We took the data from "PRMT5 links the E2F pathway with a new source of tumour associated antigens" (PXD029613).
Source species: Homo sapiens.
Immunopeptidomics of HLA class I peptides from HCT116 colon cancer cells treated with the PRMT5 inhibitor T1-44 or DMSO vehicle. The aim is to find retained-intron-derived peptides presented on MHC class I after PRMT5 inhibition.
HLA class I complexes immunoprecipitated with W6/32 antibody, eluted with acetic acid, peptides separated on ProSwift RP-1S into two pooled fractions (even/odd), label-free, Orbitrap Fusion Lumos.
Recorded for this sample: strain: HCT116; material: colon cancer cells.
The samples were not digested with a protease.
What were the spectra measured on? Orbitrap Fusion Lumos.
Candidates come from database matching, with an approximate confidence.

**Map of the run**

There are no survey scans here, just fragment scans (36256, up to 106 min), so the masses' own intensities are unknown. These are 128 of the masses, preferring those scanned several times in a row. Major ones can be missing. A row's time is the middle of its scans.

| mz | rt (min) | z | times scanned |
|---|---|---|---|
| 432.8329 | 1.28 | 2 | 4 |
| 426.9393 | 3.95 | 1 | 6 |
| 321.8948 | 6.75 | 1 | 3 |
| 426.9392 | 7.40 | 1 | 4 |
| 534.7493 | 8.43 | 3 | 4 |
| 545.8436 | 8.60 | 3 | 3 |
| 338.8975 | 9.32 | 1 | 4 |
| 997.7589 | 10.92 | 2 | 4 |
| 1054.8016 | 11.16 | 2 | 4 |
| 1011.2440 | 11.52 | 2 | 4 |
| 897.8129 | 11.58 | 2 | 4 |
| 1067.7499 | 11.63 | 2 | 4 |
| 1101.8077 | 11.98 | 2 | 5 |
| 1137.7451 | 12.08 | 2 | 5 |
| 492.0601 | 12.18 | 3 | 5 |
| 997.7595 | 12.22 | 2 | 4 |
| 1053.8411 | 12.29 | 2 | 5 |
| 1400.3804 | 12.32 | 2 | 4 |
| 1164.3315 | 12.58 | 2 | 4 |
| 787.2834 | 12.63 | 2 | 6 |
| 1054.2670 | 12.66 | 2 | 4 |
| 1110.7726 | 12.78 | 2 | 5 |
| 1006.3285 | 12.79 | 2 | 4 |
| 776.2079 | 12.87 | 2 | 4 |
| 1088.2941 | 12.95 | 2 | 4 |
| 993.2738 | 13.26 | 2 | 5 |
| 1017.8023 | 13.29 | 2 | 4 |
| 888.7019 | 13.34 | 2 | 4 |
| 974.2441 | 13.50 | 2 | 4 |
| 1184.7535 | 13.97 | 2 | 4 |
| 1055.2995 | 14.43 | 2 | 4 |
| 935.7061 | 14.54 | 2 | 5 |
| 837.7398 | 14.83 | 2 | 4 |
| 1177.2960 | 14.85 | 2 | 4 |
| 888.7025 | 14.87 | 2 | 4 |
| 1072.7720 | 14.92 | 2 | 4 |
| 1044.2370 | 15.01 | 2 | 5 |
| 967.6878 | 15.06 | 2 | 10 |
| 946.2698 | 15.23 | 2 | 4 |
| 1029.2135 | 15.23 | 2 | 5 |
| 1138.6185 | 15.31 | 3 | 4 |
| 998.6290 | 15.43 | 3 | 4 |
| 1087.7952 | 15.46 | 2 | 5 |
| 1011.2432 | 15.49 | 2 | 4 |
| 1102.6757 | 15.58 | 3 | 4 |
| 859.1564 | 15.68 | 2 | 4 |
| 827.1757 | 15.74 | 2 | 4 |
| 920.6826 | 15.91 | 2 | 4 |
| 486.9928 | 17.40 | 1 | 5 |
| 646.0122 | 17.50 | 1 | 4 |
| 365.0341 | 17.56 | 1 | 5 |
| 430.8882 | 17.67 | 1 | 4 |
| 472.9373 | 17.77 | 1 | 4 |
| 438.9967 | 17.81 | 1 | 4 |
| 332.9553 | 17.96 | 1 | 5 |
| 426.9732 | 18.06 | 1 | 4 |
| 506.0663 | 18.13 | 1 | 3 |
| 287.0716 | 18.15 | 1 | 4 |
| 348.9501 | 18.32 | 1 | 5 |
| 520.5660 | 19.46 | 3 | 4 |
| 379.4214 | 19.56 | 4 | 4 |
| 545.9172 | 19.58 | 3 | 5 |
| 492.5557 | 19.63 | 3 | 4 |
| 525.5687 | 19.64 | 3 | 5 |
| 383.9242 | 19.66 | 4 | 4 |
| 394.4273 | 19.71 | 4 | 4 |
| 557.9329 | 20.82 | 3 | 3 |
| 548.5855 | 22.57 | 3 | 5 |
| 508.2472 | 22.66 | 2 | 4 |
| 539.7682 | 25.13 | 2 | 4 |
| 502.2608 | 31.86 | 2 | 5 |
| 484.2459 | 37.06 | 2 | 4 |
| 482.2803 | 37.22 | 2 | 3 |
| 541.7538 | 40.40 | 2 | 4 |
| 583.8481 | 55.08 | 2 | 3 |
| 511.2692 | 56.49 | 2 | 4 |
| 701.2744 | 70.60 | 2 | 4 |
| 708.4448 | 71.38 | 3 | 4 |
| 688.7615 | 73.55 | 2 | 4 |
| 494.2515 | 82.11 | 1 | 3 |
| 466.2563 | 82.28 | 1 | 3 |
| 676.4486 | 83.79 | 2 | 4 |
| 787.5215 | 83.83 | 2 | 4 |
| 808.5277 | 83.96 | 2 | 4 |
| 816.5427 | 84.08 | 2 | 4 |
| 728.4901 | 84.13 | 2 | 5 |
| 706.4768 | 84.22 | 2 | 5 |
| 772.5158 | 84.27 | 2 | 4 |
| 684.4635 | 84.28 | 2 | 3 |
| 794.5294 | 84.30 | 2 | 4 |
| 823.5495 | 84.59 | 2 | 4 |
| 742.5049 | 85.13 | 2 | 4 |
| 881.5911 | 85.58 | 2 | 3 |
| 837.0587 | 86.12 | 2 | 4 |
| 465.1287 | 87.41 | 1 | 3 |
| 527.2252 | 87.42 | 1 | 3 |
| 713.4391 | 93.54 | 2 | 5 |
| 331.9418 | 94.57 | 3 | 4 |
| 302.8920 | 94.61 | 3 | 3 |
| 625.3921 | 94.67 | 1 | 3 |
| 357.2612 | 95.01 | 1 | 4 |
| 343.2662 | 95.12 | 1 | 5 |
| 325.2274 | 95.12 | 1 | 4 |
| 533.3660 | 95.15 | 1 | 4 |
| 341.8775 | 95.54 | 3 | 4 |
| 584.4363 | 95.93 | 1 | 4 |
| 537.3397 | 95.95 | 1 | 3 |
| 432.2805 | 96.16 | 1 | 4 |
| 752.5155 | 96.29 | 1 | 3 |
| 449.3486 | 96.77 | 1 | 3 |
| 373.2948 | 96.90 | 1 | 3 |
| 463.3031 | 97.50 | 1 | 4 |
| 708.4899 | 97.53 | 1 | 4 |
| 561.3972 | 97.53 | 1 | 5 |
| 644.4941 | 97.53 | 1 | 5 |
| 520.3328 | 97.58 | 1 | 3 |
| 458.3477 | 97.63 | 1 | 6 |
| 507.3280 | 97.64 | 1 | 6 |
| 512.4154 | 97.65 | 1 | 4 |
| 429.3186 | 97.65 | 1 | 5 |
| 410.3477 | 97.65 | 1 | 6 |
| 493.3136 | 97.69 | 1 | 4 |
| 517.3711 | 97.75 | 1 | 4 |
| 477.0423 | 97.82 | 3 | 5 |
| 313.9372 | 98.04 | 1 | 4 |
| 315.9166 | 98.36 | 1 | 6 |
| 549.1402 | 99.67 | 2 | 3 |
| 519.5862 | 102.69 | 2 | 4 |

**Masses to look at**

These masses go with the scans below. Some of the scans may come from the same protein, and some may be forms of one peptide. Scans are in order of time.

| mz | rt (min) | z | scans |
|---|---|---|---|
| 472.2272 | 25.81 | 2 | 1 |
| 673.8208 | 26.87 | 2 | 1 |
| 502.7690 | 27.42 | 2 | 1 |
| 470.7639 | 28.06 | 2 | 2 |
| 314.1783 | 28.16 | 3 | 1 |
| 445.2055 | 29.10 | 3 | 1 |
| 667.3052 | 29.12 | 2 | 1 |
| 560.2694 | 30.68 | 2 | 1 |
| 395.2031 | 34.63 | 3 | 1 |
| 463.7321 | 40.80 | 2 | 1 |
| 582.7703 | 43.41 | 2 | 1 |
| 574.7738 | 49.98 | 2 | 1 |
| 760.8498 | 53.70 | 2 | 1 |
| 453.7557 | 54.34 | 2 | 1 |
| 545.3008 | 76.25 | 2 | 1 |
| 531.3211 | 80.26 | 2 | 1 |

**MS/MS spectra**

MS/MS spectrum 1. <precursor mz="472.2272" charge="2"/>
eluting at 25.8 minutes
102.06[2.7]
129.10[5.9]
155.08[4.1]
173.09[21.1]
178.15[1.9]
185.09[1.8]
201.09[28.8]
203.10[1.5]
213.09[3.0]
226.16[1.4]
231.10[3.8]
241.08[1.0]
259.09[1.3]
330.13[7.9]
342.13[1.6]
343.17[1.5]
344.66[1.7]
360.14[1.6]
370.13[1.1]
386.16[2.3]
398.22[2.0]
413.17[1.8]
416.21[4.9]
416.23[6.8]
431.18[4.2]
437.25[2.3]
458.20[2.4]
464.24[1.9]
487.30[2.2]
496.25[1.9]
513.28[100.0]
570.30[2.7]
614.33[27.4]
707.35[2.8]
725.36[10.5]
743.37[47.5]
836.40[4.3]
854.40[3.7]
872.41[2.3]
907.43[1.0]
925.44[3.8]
Peak identities: 416.23 y4+, 513.28 y5+ +P, 614.33 y6+ +T, 743.37 y7+ +E, 872.41 y8+ +E, 201.09 b2+ +AE, 330.13 b3+ +E, 431.18 b4+ +T, 398.22 y4-H2O+, 496.25 y5-NH3+, 725.36 y7-H2O+, 854.40 y8-H2O+, 413.17 b4-H2O+, 173.09 a2+, 155.08 internal PG, 203.10 internal ET-CO, 213.09 internal ET-H2O, 231.10 internal ET, 241.08 internal EE-H2O, 259.09 internal EE, 342.13 internal EET-H2O, 360.14 internal EET, 102.06 Imm-E
Peptide call: AEETPGSRP, probability 99%
Protein: Glycerol-3-phosphate acyltransferase 2, mitochondrial (GPAT2, Q6NUI2)

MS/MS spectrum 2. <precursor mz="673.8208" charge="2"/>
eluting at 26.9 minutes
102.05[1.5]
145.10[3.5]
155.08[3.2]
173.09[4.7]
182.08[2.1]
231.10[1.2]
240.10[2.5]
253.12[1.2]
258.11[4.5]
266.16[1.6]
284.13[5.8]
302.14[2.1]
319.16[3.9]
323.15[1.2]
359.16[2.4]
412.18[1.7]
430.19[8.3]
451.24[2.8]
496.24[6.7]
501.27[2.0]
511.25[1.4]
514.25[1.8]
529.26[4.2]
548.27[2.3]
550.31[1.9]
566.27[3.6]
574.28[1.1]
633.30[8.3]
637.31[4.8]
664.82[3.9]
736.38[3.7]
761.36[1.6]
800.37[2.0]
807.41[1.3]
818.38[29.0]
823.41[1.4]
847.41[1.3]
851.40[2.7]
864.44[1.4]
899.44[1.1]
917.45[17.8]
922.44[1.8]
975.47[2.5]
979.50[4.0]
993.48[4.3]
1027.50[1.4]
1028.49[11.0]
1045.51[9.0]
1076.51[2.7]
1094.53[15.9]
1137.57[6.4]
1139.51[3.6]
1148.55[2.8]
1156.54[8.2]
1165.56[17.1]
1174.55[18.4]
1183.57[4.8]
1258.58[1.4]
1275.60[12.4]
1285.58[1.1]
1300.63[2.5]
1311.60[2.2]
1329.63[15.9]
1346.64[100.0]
Peak identities: 182.08 y1+ +Y, 253.12 y2+ +A, 496.24 y4+ +KD, 633.30 y5+ +H, 761.36 y6+ +Q, 818.38 y7+ +G, 917.45 y8+ +V, 1045.51 y9+ +Q, 1174.55 y10+ +E, 1275.60 y11+ +T, 173.09 b2+ +AT, 302.14 b3+ +E, 430.19 b4+ +Q, 529.26 b5+ +V, 851.40 b8+ +GQH, 979.50 b9+ +K, 1094.53 b10+ +D, 1165.56 b11+ +A, 800.37 y7-H2O+, 899.44 y8-H2O+, 1027.50 y9-H2O+, 1028.49 y9-NH3+, 514.25 y9-H2O++, 1156.54 y10-H2O+, 1258.58 y11-NH3+, 155.08 b2-H2O+, 284.13 b3-H2O+, 412.18 b4-H2O+, 511.25 b5-H2O+, 1076.51 b10-H2O+, 574.28 b11-H2O++, 145.10 a2+, 501.27 a5+, 823.41 a8+, 1137.57 a11+, 664.82 precursor-H2O++, 1346.64 precursor+, 231.10 internal TE, 240.10 internal EQ-H2O, 258.11 internal EQ, 266.16 internal HK, 323.15 internal GQH, 359.16 internal TEQ, 451.24 internal GQHK, 102.05 Imm-E
Peptide call: ATEQVGQHKDAY, probability 99%
Protein: Apoptosis inhibitor 5 (API5, Q9BZZ5)

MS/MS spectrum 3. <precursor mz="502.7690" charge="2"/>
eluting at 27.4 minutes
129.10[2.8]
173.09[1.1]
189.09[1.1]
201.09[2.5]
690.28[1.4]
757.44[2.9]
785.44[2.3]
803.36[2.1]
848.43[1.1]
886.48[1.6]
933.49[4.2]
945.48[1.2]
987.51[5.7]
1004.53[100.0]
Peak identities: 848.43 y8+, 1004.53 precursor+
Peptide call: REMIARSAA, probability 60%
Protein: Mitochondrial carrier homolog 2 (MTCH2, Q9Y6C9), if the peptide is right

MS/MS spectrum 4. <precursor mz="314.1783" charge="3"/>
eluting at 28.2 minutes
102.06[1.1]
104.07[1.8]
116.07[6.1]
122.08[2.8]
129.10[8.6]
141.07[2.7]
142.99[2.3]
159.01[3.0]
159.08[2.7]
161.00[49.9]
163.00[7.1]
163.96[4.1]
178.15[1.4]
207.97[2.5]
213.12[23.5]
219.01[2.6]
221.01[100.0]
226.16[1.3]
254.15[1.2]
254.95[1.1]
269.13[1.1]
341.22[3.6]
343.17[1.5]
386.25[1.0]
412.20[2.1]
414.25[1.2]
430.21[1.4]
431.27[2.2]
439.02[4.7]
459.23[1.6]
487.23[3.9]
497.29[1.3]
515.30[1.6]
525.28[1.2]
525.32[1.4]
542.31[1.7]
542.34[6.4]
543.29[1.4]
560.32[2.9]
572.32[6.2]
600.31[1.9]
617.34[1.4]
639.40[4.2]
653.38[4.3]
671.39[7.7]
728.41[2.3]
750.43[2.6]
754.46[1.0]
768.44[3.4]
Peak identities: 116.07 y1+ +P, 213.12 y2+ +P, 341.22 y3+ +K, 754.46 y7+, 343.17 b3+ +GER, 430.21 b4+ +S, 487.23 b5+ +G, 600.31 b6+ +L, 728.41 b7+ +K, 412.20 b4-H2O+, 159.08 a2+, 459.23 a5+, 572.32 a6+, 102.06 Imm-E
Peptide call: GERSGLKPP, probability 99%
Protein: Transforming acidic coiled-coil-containing protein 3 (TACC3, Q9Y6A5)

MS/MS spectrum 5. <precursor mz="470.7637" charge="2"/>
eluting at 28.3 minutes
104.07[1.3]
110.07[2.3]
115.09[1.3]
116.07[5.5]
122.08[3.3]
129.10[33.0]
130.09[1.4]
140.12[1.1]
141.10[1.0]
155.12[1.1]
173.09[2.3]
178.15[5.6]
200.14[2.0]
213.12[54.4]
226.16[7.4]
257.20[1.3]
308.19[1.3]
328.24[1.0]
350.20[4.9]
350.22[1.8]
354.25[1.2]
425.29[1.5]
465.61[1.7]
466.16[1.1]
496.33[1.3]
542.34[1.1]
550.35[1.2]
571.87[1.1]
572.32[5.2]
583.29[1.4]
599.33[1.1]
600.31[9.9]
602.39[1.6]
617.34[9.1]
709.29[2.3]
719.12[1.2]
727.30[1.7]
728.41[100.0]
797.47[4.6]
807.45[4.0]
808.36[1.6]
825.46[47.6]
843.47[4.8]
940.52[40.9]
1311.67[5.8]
Same neutral mass as scan 4, in a different charge state and at about the same time. Recurring here: that scan's b6+, b7+, y1+ and y2+.
Peak identities: 116.07 y1+ +P, 213.12 y2+ +P, 600.31 b6+, 728.41 b7+ +K, 825.46 b8+ +P, 583.29 b6-NH3+, 807.45 b8-H2O+, 572.32 a6+, 797.47 a8+, 940.52 precursor+, 226.16 internal KP
Peptide call: GERSGLKPP, probability 90%
Protein: Transforming acidic coiled-coil-containing protein 3 (TACC3, Q9Y6A5)

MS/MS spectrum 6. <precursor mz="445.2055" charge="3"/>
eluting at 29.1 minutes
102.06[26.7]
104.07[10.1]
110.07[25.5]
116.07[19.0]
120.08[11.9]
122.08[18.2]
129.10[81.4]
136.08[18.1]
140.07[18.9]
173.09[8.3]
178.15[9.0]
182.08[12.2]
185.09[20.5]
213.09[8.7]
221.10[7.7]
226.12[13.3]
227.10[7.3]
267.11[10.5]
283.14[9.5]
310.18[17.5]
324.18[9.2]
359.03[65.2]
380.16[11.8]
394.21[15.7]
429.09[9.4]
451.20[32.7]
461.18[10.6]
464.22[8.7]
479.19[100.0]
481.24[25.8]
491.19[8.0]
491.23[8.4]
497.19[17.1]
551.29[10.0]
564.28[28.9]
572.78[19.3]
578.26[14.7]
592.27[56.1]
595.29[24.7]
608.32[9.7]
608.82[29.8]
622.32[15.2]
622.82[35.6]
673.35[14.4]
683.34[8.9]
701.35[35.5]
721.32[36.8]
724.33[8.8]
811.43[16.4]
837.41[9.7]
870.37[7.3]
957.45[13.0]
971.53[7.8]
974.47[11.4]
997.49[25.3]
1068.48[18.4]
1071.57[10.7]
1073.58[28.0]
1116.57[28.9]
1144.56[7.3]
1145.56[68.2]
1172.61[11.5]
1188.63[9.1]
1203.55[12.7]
Peak identities: 182.08 y1+ +Y, 310.18 y2+ +K, 481.24 y4+ +GN, 595.29 y5+ +N, 724.33 y6+ +E, 837.41 y7+ +L, 974.47 y8+ +H, 464.22 y4-NH3+, 578.26 y5-NH3+, 957.45 y8-NH3+, 213.09 b2-H2O+, 479.19 b4-H2O+, 592.27 b5-H2O+, 721.32 b6-H2O+, 102.06 a1+, 110.07 Imm-H, 136.08 Imm-Y
Peptide call: ETEHLENGNKY, probability 99%
Protein: Erbin (ERBIN, Q96RT1)

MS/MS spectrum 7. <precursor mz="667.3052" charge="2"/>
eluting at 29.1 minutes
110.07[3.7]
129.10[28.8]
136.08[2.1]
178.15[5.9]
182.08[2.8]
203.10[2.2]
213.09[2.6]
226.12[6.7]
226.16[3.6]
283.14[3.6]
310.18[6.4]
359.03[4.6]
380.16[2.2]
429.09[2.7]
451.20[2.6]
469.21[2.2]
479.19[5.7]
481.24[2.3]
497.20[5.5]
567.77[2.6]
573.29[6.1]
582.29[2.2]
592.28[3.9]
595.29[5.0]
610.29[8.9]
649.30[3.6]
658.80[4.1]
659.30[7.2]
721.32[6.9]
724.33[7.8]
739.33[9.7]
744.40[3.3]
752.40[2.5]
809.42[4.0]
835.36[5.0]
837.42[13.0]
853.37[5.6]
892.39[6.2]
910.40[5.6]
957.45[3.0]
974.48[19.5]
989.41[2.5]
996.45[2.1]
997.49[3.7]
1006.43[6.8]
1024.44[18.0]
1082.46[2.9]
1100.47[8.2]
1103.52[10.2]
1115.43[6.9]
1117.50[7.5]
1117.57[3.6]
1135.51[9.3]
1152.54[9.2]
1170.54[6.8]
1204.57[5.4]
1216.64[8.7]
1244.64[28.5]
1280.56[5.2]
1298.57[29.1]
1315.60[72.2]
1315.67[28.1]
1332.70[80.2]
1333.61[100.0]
Same neutral mass as scan 6, at another charge and at about the same time. Shared peaks include that scan's y1+, y2+, y4+, y5+, y6+, y7+ and y8+.
Peak identities: 182.08 y1+ +Y, 310.18 y2+ +K, 481.24 y4+ +GN, 595.29 y5+ +N, 724.33 y6+ +E, 837.42 y7+ +L, 974.48 y8+ +H, 1103.52 y9+ +E, 1204.57 y10+ +T, 497.20 b4+, 610.29 b5+ +L, 739.33 b6+ +E, 853.37 b7+ +N, 910.40 b8+ +G, 1024.44 b9+ +N, 1152.54 b10+ +K, 957.45 y8-NH3+, 213.09 b2-H2O+, 479.19 b4-H2O+, 592.28 b5-H2O+, 721.32 b6-H2O+, 835.36 b7-H2O+, 892.39 b8-H2O+, 1006.43 b9-H2O+, 1135.51 b10-NH3+, 567.77 b10-H2O++, 203.10 a2+, 469.21 a4+, 582.29 a5+, 996.45 a9+, 1333.61 precursor+, 110.07 Imm-H, 136.08 Imm-Y
Peptide call: ETEHLENGNKY, probability 99%
Protein: Erbin (ERBIN, Q96RT1)

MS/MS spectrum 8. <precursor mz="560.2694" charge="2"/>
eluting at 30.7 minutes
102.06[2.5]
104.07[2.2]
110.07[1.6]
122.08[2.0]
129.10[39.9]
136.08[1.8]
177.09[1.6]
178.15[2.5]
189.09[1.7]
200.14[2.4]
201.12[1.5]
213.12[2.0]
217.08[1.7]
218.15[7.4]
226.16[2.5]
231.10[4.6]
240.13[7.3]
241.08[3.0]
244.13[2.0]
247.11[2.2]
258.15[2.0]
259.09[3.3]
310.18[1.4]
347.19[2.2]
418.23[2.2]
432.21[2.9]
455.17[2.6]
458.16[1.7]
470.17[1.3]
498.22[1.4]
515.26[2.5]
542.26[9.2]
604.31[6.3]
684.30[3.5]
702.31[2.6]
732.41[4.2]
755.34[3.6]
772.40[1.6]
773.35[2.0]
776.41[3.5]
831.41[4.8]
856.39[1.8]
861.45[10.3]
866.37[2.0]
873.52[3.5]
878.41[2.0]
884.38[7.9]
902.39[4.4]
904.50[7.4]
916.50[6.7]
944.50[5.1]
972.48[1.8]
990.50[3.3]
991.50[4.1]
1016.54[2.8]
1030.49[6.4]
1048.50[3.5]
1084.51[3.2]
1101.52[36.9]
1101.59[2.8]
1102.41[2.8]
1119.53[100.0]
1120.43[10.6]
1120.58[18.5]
Peak identities: 218.15 y2+ +KA, 347.19 y3+ +E, 418.23 y4+ +A, 604.31 y5+ +W, 732.41 y6+ +K, 861.45 y7+ +E, 990.50 y8+ +E, 259.09 b2+ +EE, 702.31 b5+ +EKW, 773.35 b6+ +A, 902.39 b7+ +E, 1030.49 b8+ +K, 200.14 y2-H2O+, 201.12 y2-NH3+, 972.48 y8-H2O+, 241.08 b2-H2O+, 498.22 b4-H2O+, 684.30 b5-H2O+, 755.34 b6-H2O+, 884.38 b7-H2O+, 102.06 a1+, 231.10 a2+, 1119.53 precursor+, 515.26 internal EKWA, 991.50 y8+ 13C
Peptide call: EEEKWAEKA, probability 99%
Protein: Mothers against decapentaplegic homolog 5 (SMAD5, Q99717) (or a close relative)

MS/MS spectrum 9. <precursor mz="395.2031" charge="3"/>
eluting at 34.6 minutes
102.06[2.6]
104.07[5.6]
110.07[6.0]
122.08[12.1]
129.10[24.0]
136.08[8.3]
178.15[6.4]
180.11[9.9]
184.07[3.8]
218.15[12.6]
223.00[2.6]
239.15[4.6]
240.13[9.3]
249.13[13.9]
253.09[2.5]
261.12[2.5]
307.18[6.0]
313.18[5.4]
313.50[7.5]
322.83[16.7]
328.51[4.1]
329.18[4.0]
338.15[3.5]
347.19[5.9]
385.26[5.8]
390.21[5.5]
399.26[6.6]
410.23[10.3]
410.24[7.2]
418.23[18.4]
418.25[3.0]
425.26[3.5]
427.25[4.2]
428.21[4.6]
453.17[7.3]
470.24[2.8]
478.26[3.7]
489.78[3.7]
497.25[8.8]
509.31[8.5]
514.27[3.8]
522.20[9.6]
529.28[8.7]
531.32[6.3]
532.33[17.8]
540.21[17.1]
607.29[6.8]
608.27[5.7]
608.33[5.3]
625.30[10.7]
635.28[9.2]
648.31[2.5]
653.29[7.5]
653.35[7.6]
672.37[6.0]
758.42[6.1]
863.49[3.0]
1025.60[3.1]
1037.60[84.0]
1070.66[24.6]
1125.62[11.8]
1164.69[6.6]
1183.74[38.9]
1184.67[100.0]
Peak identities: 218.15 y2+ +KA, 347.19 y3+ +E, 418.23 y4+ +A, 531.32 y5+ +L, 338.15 b3+ +AEH, 453.17 b4+ +D, 540.21 b5+ +S, 653.29 b6+ +I, 329.18 y3-H2O+, 522.20 b5-H2O+, 635.28 b6-H2O+, 625.30 a6+, 102.06 Imm-E, 110.07 Imm-H
Peptide call: AEHDSILAEKA, probability 99%
Protein: Threonine--tRNA ligase 1, cytoplasmic (TARS1, P26639)

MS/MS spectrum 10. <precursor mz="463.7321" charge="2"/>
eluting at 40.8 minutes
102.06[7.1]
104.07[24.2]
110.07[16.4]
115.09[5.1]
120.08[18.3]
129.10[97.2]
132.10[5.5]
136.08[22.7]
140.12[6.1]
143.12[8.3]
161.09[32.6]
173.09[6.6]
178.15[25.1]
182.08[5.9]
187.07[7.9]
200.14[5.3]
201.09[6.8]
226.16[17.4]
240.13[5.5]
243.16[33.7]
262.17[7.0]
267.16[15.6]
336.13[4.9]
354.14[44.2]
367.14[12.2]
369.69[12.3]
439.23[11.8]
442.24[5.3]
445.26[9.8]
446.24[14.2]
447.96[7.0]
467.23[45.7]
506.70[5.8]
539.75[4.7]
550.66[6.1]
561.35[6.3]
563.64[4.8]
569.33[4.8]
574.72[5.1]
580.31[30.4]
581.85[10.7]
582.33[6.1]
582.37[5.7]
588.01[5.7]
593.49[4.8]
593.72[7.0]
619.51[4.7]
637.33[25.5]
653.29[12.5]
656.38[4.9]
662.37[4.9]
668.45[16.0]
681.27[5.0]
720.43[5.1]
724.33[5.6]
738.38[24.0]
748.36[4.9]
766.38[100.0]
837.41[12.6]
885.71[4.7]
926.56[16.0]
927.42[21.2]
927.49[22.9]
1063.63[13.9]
Peak identities: 161.09 y2+ +AA, 354.14 b3+ +SEH, 467.23 b4+ +I, 580.31 b5+ +L, 637.33 b6+ +G, 766.38 b7+ +E, 837.41 b8+ +A, 336.13 b3-H2O+, 748.36 b7-H2O+, 439.23 a4+, 738.38 a7+, 102.06 Imm-E, 110.07 Imm-H
Peptide call: SEHILGEAA, probability 95%
Protein: CASP8-associated protein 2 (CASP8AP2, Q9UKL3)

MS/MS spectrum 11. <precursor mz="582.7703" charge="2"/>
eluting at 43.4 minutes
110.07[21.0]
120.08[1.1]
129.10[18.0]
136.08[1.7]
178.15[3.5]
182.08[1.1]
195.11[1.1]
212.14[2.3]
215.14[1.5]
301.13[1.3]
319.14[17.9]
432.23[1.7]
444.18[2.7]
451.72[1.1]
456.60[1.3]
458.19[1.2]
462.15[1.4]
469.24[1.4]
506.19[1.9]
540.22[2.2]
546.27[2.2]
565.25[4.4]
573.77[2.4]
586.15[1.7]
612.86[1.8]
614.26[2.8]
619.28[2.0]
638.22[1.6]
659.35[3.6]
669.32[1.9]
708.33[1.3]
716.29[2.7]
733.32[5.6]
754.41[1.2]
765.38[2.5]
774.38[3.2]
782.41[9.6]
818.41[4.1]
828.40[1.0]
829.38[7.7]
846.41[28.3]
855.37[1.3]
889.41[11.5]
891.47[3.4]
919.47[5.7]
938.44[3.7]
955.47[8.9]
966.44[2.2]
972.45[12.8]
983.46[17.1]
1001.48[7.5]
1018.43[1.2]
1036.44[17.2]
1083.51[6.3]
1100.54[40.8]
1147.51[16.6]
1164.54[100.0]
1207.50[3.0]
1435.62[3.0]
Peak identities: 182.08 y1+ +Y, 319.14 y2+ +H, 432.23 y3+ +L, 546.27 y4+ +N, 659.35 y5+ +L, 774.38 y6+ +D, 889.41 y7+ +D, 1036.44 y8+ +M(+15.99), 506.19 b4+, 619.28 b5+ +L, 733.32 b6+ +N, 846.41 b7+ +L, 983.46 b8+ +H, 301.13 y2-H2O+, 972.45 y8-CH4SO+, 1018.43 y8-H2O+, 212.14 b2-CH4SO+, 669.32 b6-CH4SO+, 716.29 b6-NH3+, 782.41 b7-CH4SO+, 828.40 b7-H2O+, 829.38 b7-NH3+, 919.47 b8-CH4SO+, 966.44 b8-NH3+, 818.41 a7+, 955.47 a8+, 573.77 precursor-H2O++, 1164.54 precursor+, 458.19 internal DDLN, 110.07 Imm-H, 136.08 Imm-Y
Peptide call: KM(+15.99)DDLNLHY, probability 99%
Protein: SPRY domain-containing protein 3 (SPRYD3, Q8NCJ5)

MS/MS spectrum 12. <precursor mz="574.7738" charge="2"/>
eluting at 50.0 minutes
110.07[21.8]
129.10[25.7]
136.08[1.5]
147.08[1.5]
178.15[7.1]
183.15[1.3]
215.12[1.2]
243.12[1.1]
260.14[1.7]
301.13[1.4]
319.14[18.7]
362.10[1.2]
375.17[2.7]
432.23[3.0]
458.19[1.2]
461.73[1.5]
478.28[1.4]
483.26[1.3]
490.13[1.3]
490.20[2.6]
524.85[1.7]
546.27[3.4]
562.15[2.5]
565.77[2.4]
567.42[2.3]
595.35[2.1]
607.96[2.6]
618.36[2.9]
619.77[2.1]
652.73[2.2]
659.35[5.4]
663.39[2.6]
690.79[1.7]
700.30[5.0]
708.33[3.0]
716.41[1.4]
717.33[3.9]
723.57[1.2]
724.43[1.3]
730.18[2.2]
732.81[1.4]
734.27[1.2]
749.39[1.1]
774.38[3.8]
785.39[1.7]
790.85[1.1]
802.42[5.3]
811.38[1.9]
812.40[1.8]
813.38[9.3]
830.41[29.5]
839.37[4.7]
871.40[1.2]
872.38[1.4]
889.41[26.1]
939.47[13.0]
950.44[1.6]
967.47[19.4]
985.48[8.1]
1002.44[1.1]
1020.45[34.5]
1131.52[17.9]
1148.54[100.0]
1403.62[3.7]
Relative to scan 11, this peptide measures about 15.99 Da lighter. The peaks in common include that scan's y2+, y3+, y4+, y5+, y6+ and y7+. Moved by the same mass: scan 11's b4+ to 490.20, b6+ to 717.33, b7+ to 830.41, b8+ to 967.47, y8+ to 1020.45.
Peak identities: 319.14 y2+ +HY, 432.23 y3+ +L, 546.27 y4+ +N, 659.35 y5+ +L, 774.38 y6+ +D, 889.41 y7+ +D, 1020.45 y8+ +M, 260.14 b2+ +KM, 375.17 b3+ +D, 490.20 b4+ +D, 717.33 b6+ +LN, 830.41 b7+ +L, 967.47 b8+ +H, 301.13 y2-H2O+, 871.40 y7-H2O+, 872.38 y7-NH3+, 1002.44 y8-H2O+, 243.12 b2-NH3+, 700.30 b6-NH3+, 812.40 b7-H2O+, 813.38 b7-NH3+, 950.44 b8-NH3+, 802.42 a7+, 939.47 a8+, 565.77 precursor-H2O++, 1148.54 precursor+, 362.10 internal MDD, 458.19 internal DDLN, 478.28 internal LNLH, 110.07 Imm-H, 136.08 Imm-Y
Peptide call: KMDDLNLHY, probability 99%
Protein: SPRY domain-containing protein 3 (SPRYD3, Q8NCJ5)

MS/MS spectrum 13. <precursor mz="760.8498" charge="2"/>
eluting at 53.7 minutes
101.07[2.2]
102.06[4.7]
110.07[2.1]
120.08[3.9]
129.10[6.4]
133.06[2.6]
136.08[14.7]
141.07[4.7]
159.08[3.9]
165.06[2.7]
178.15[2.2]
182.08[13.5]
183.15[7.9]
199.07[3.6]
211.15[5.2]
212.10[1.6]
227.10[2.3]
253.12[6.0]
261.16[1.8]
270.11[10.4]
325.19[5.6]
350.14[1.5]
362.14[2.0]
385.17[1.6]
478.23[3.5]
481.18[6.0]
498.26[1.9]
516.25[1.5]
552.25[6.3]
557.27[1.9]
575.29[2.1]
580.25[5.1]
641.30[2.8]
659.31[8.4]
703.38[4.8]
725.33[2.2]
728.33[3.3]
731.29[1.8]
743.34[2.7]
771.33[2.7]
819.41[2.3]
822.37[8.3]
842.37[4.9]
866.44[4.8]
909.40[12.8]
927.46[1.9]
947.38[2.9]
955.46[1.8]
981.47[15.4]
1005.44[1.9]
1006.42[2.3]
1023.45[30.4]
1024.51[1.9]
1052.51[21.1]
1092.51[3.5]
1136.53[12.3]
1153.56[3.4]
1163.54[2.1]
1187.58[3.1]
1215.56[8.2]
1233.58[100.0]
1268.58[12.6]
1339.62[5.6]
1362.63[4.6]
Peak identities: 182.08 y1+ +Y, 253.12 y2+ +A, 659.31 y5+ +KYD, 822.37 y6+ +Y, 909.40 y7+ +S, 1023.45 y8+ +N, 1136.53 y9+ +L, 1233.58 y10+ +P, 1362.63 y11+ +E, 725.33 y12++ +S, 159.08 b2+ +AS, 385.17 b4+ +EP, 498.26 b5+ +L, 1153.56 b10+, 1268.58 b11+ +D, 1339.62 b12+ +A, 350.14 y3-H2O+, 641.30 y5-H2O+, 1005.44 y8-H2O+, 1006.42 y8-NH3+, 1215.56 y10-H2O+, 141.07 b2-H2O+, 270.11 b3-H2O+, 183.15 internal PL-CO, 211.15 internal PL, 227.10 internal EP, 325.19 internal PLN, 478.23 internal LNSY, 575.29 internal PLNSY, 703.38 internal PLNSYK, 102.06 Imm-E, 136.08 Imm-Y
Peptide call: ASEPLNSYKYDAY, probability 99%
Protein: NEDD4-binding protein 2 (N4BP2, Q86UW6)

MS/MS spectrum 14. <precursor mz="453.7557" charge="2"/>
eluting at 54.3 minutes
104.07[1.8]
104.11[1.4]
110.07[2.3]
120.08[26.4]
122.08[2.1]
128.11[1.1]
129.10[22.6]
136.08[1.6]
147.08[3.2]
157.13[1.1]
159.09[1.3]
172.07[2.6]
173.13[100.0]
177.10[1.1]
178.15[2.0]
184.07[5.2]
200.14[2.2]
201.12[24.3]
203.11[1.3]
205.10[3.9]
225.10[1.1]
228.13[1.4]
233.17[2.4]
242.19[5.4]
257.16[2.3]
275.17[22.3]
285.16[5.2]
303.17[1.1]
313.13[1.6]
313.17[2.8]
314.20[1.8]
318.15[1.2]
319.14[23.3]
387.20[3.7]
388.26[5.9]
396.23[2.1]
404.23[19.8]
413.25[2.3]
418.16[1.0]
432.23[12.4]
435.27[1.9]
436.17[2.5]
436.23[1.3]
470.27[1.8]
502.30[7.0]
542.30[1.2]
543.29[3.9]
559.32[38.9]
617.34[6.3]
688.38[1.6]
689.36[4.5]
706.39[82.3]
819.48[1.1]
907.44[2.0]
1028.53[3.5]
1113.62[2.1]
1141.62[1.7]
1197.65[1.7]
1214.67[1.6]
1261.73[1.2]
Peak identities: 147.08 y2+ +GA, 275.17 y3+ +K, 388.26 y4+ +I, 502.30 y5+ +N, 559.32 y6+ +G, 706.39 y7+ +F, 819.48 y8+ +L, 201.12 b2+ +SL, 257.16 y3-H2O+, 542.30 y6-NH3+, 689.36 y7-NH3+, 387.20 b4-H2O+, 173.13 a2+, 172.07 internal GN, 177.10 internal FG-CO, 200.14 internal NI-CO, 205.10 internal FG, 228.13 internal NI, 242.19 internal IK, 285.16 internal GNI, 319.14 internal FGN, 413.25 internal GNIK, 432.23 internal LFGN, 120.08 Imm-F
Peptide call: SLFGNIKGA, probability 99%
Protein: Mannosyl-oligosaccharide 1,2-alpha-mannosidase IA (MAN1A1, P33908)

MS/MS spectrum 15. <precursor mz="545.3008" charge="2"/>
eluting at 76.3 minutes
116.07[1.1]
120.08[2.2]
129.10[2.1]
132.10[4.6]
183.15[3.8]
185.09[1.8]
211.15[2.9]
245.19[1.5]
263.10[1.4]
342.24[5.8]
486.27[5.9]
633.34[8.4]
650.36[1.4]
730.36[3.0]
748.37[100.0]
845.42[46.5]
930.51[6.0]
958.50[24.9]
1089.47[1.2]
Peak identities: 132.10 y1+ +L, 245.19 y2+ +L, 342.24 y3+ +P, 486.27 b4+, 633.34 b5+ +F, 748.37 b6+ +D, 845.42 b7+ +P, 958.50 b8+ +L, 730.36 b6-H2O+, 930.51 a8+, 183.15 internal PL-CO, 211.15 internal PL, 263.10 internal DF, 120.08 Imm-F
Peptide call: RTLDFDPLL, probability 99%
Protein: Akirin-2 (AKIRIN2, Q53H80)

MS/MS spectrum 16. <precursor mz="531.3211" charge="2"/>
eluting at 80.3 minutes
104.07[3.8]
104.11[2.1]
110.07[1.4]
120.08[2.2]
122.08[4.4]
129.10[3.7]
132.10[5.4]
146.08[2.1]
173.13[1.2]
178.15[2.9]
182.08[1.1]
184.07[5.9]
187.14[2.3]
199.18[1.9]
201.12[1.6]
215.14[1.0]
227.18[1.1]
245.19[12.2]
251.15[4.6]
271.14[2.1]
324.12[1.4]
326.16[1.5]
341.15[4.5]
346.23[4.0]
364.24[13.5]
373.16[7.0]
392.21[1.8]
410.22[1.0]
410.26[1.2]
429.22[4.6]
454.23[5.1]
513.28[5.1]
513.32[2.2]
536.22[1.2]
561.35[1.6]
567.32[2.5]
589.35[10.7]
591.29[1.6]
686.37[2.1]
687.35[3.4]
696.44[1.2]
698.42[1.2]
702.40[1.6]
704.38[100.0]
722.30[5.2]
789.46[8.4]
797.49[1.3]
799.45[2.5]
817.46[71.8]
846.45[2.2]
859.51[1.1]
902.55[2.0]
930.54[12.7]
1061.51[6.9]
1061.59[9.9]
Peak identities: 132.10 y1+ +L, 245.19 y2+ +L, 698.42 y6+, 251.15 b2+ +HL, 364.24 b3+ +L, 589.35 b5+ +PQ, 704.38 b6+ +D, 817.46 b7+ +L, 930.54 b8+ +L, 227.18 y2-H2O+, 346.23 b3-H2O+, 686.37 b6-H2O+, 687.35 b6-NH3+, 799.45 b7-H2O+, 561.35 a5+, 789.46 a7+, 902.55 a8+, 341.15 internal PQD, 454.23 internal LPQD, 567.32 internal PQDLL, 110.07 Imm-H
Peptide call: HLLPQDLLL, probability 99%
Protein: Glycerol-3-phosphate acyltransferase 2, mitochondrial (GPAT2, Q6NUI2)

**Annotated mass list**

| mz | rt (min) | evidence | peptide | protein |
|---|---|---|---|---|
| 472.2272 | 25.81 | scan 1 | AEETPGSRP | GPAT2 |
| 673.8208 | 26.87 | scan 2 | ATEQVGQHKDAY | API5 |
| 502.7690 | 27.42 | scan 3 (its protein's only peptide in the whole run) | REMIARSAA (uncertain) | MTCH2, if the peptide is right (rests on one peptide) |
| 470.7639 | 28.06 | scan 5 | GERSGLKPP | TACC3 |
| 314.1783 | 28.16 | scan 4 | GERSGLKPP | TACC3 |
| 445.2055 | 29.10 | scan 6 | ETEHLENGNKY | ERBIN |
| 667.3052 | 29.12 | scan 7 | ETEHLENGNKY | ERBIN |
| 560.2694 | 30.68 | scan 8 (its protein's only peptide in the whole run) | EEEKWAEKA | SMAD5 (or a close relative) (rests on one peptide) |
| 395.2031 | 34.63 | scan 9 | AEHDSILAEKA | TARS1 |
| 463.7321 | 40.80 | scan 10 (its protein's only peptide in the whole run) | SEHILGEAA | CASP8AP2 (rests on one peptide) |
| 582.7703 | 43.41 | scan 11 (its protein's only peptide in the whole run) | KM(+15.99)DDLNLHY | SPRYD3 (rests on one peptide) |
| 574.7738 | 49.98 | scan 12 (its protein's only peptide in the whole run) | KMDDLNLHY | SPRYD3 (rests on one peptide) |
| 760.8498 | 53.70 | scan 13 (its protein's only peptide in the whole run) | ASEPLNSYKYDAY | N4BP2 (rests on one peptide) |
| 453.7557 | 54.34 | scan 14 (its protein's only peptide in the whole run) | SLFGNIKGA | MAN1A1 (rests on one peptide) |
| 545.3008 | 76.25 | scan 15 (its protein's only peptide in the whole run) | RTLDFDPLL | AKIRIN2 (rests on one peptide) |
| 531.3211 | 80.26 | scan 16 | HLLPQDLLL | GPAT2 |

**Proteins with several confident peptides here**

- Scans 1 and 16: 2 peptides of Glycerol-3-phosphate acyltransferase 2, mitochondrial (GPAT2, Q6NUI2). These scans cover residues 596-604 and 630-638 of its 795 residues.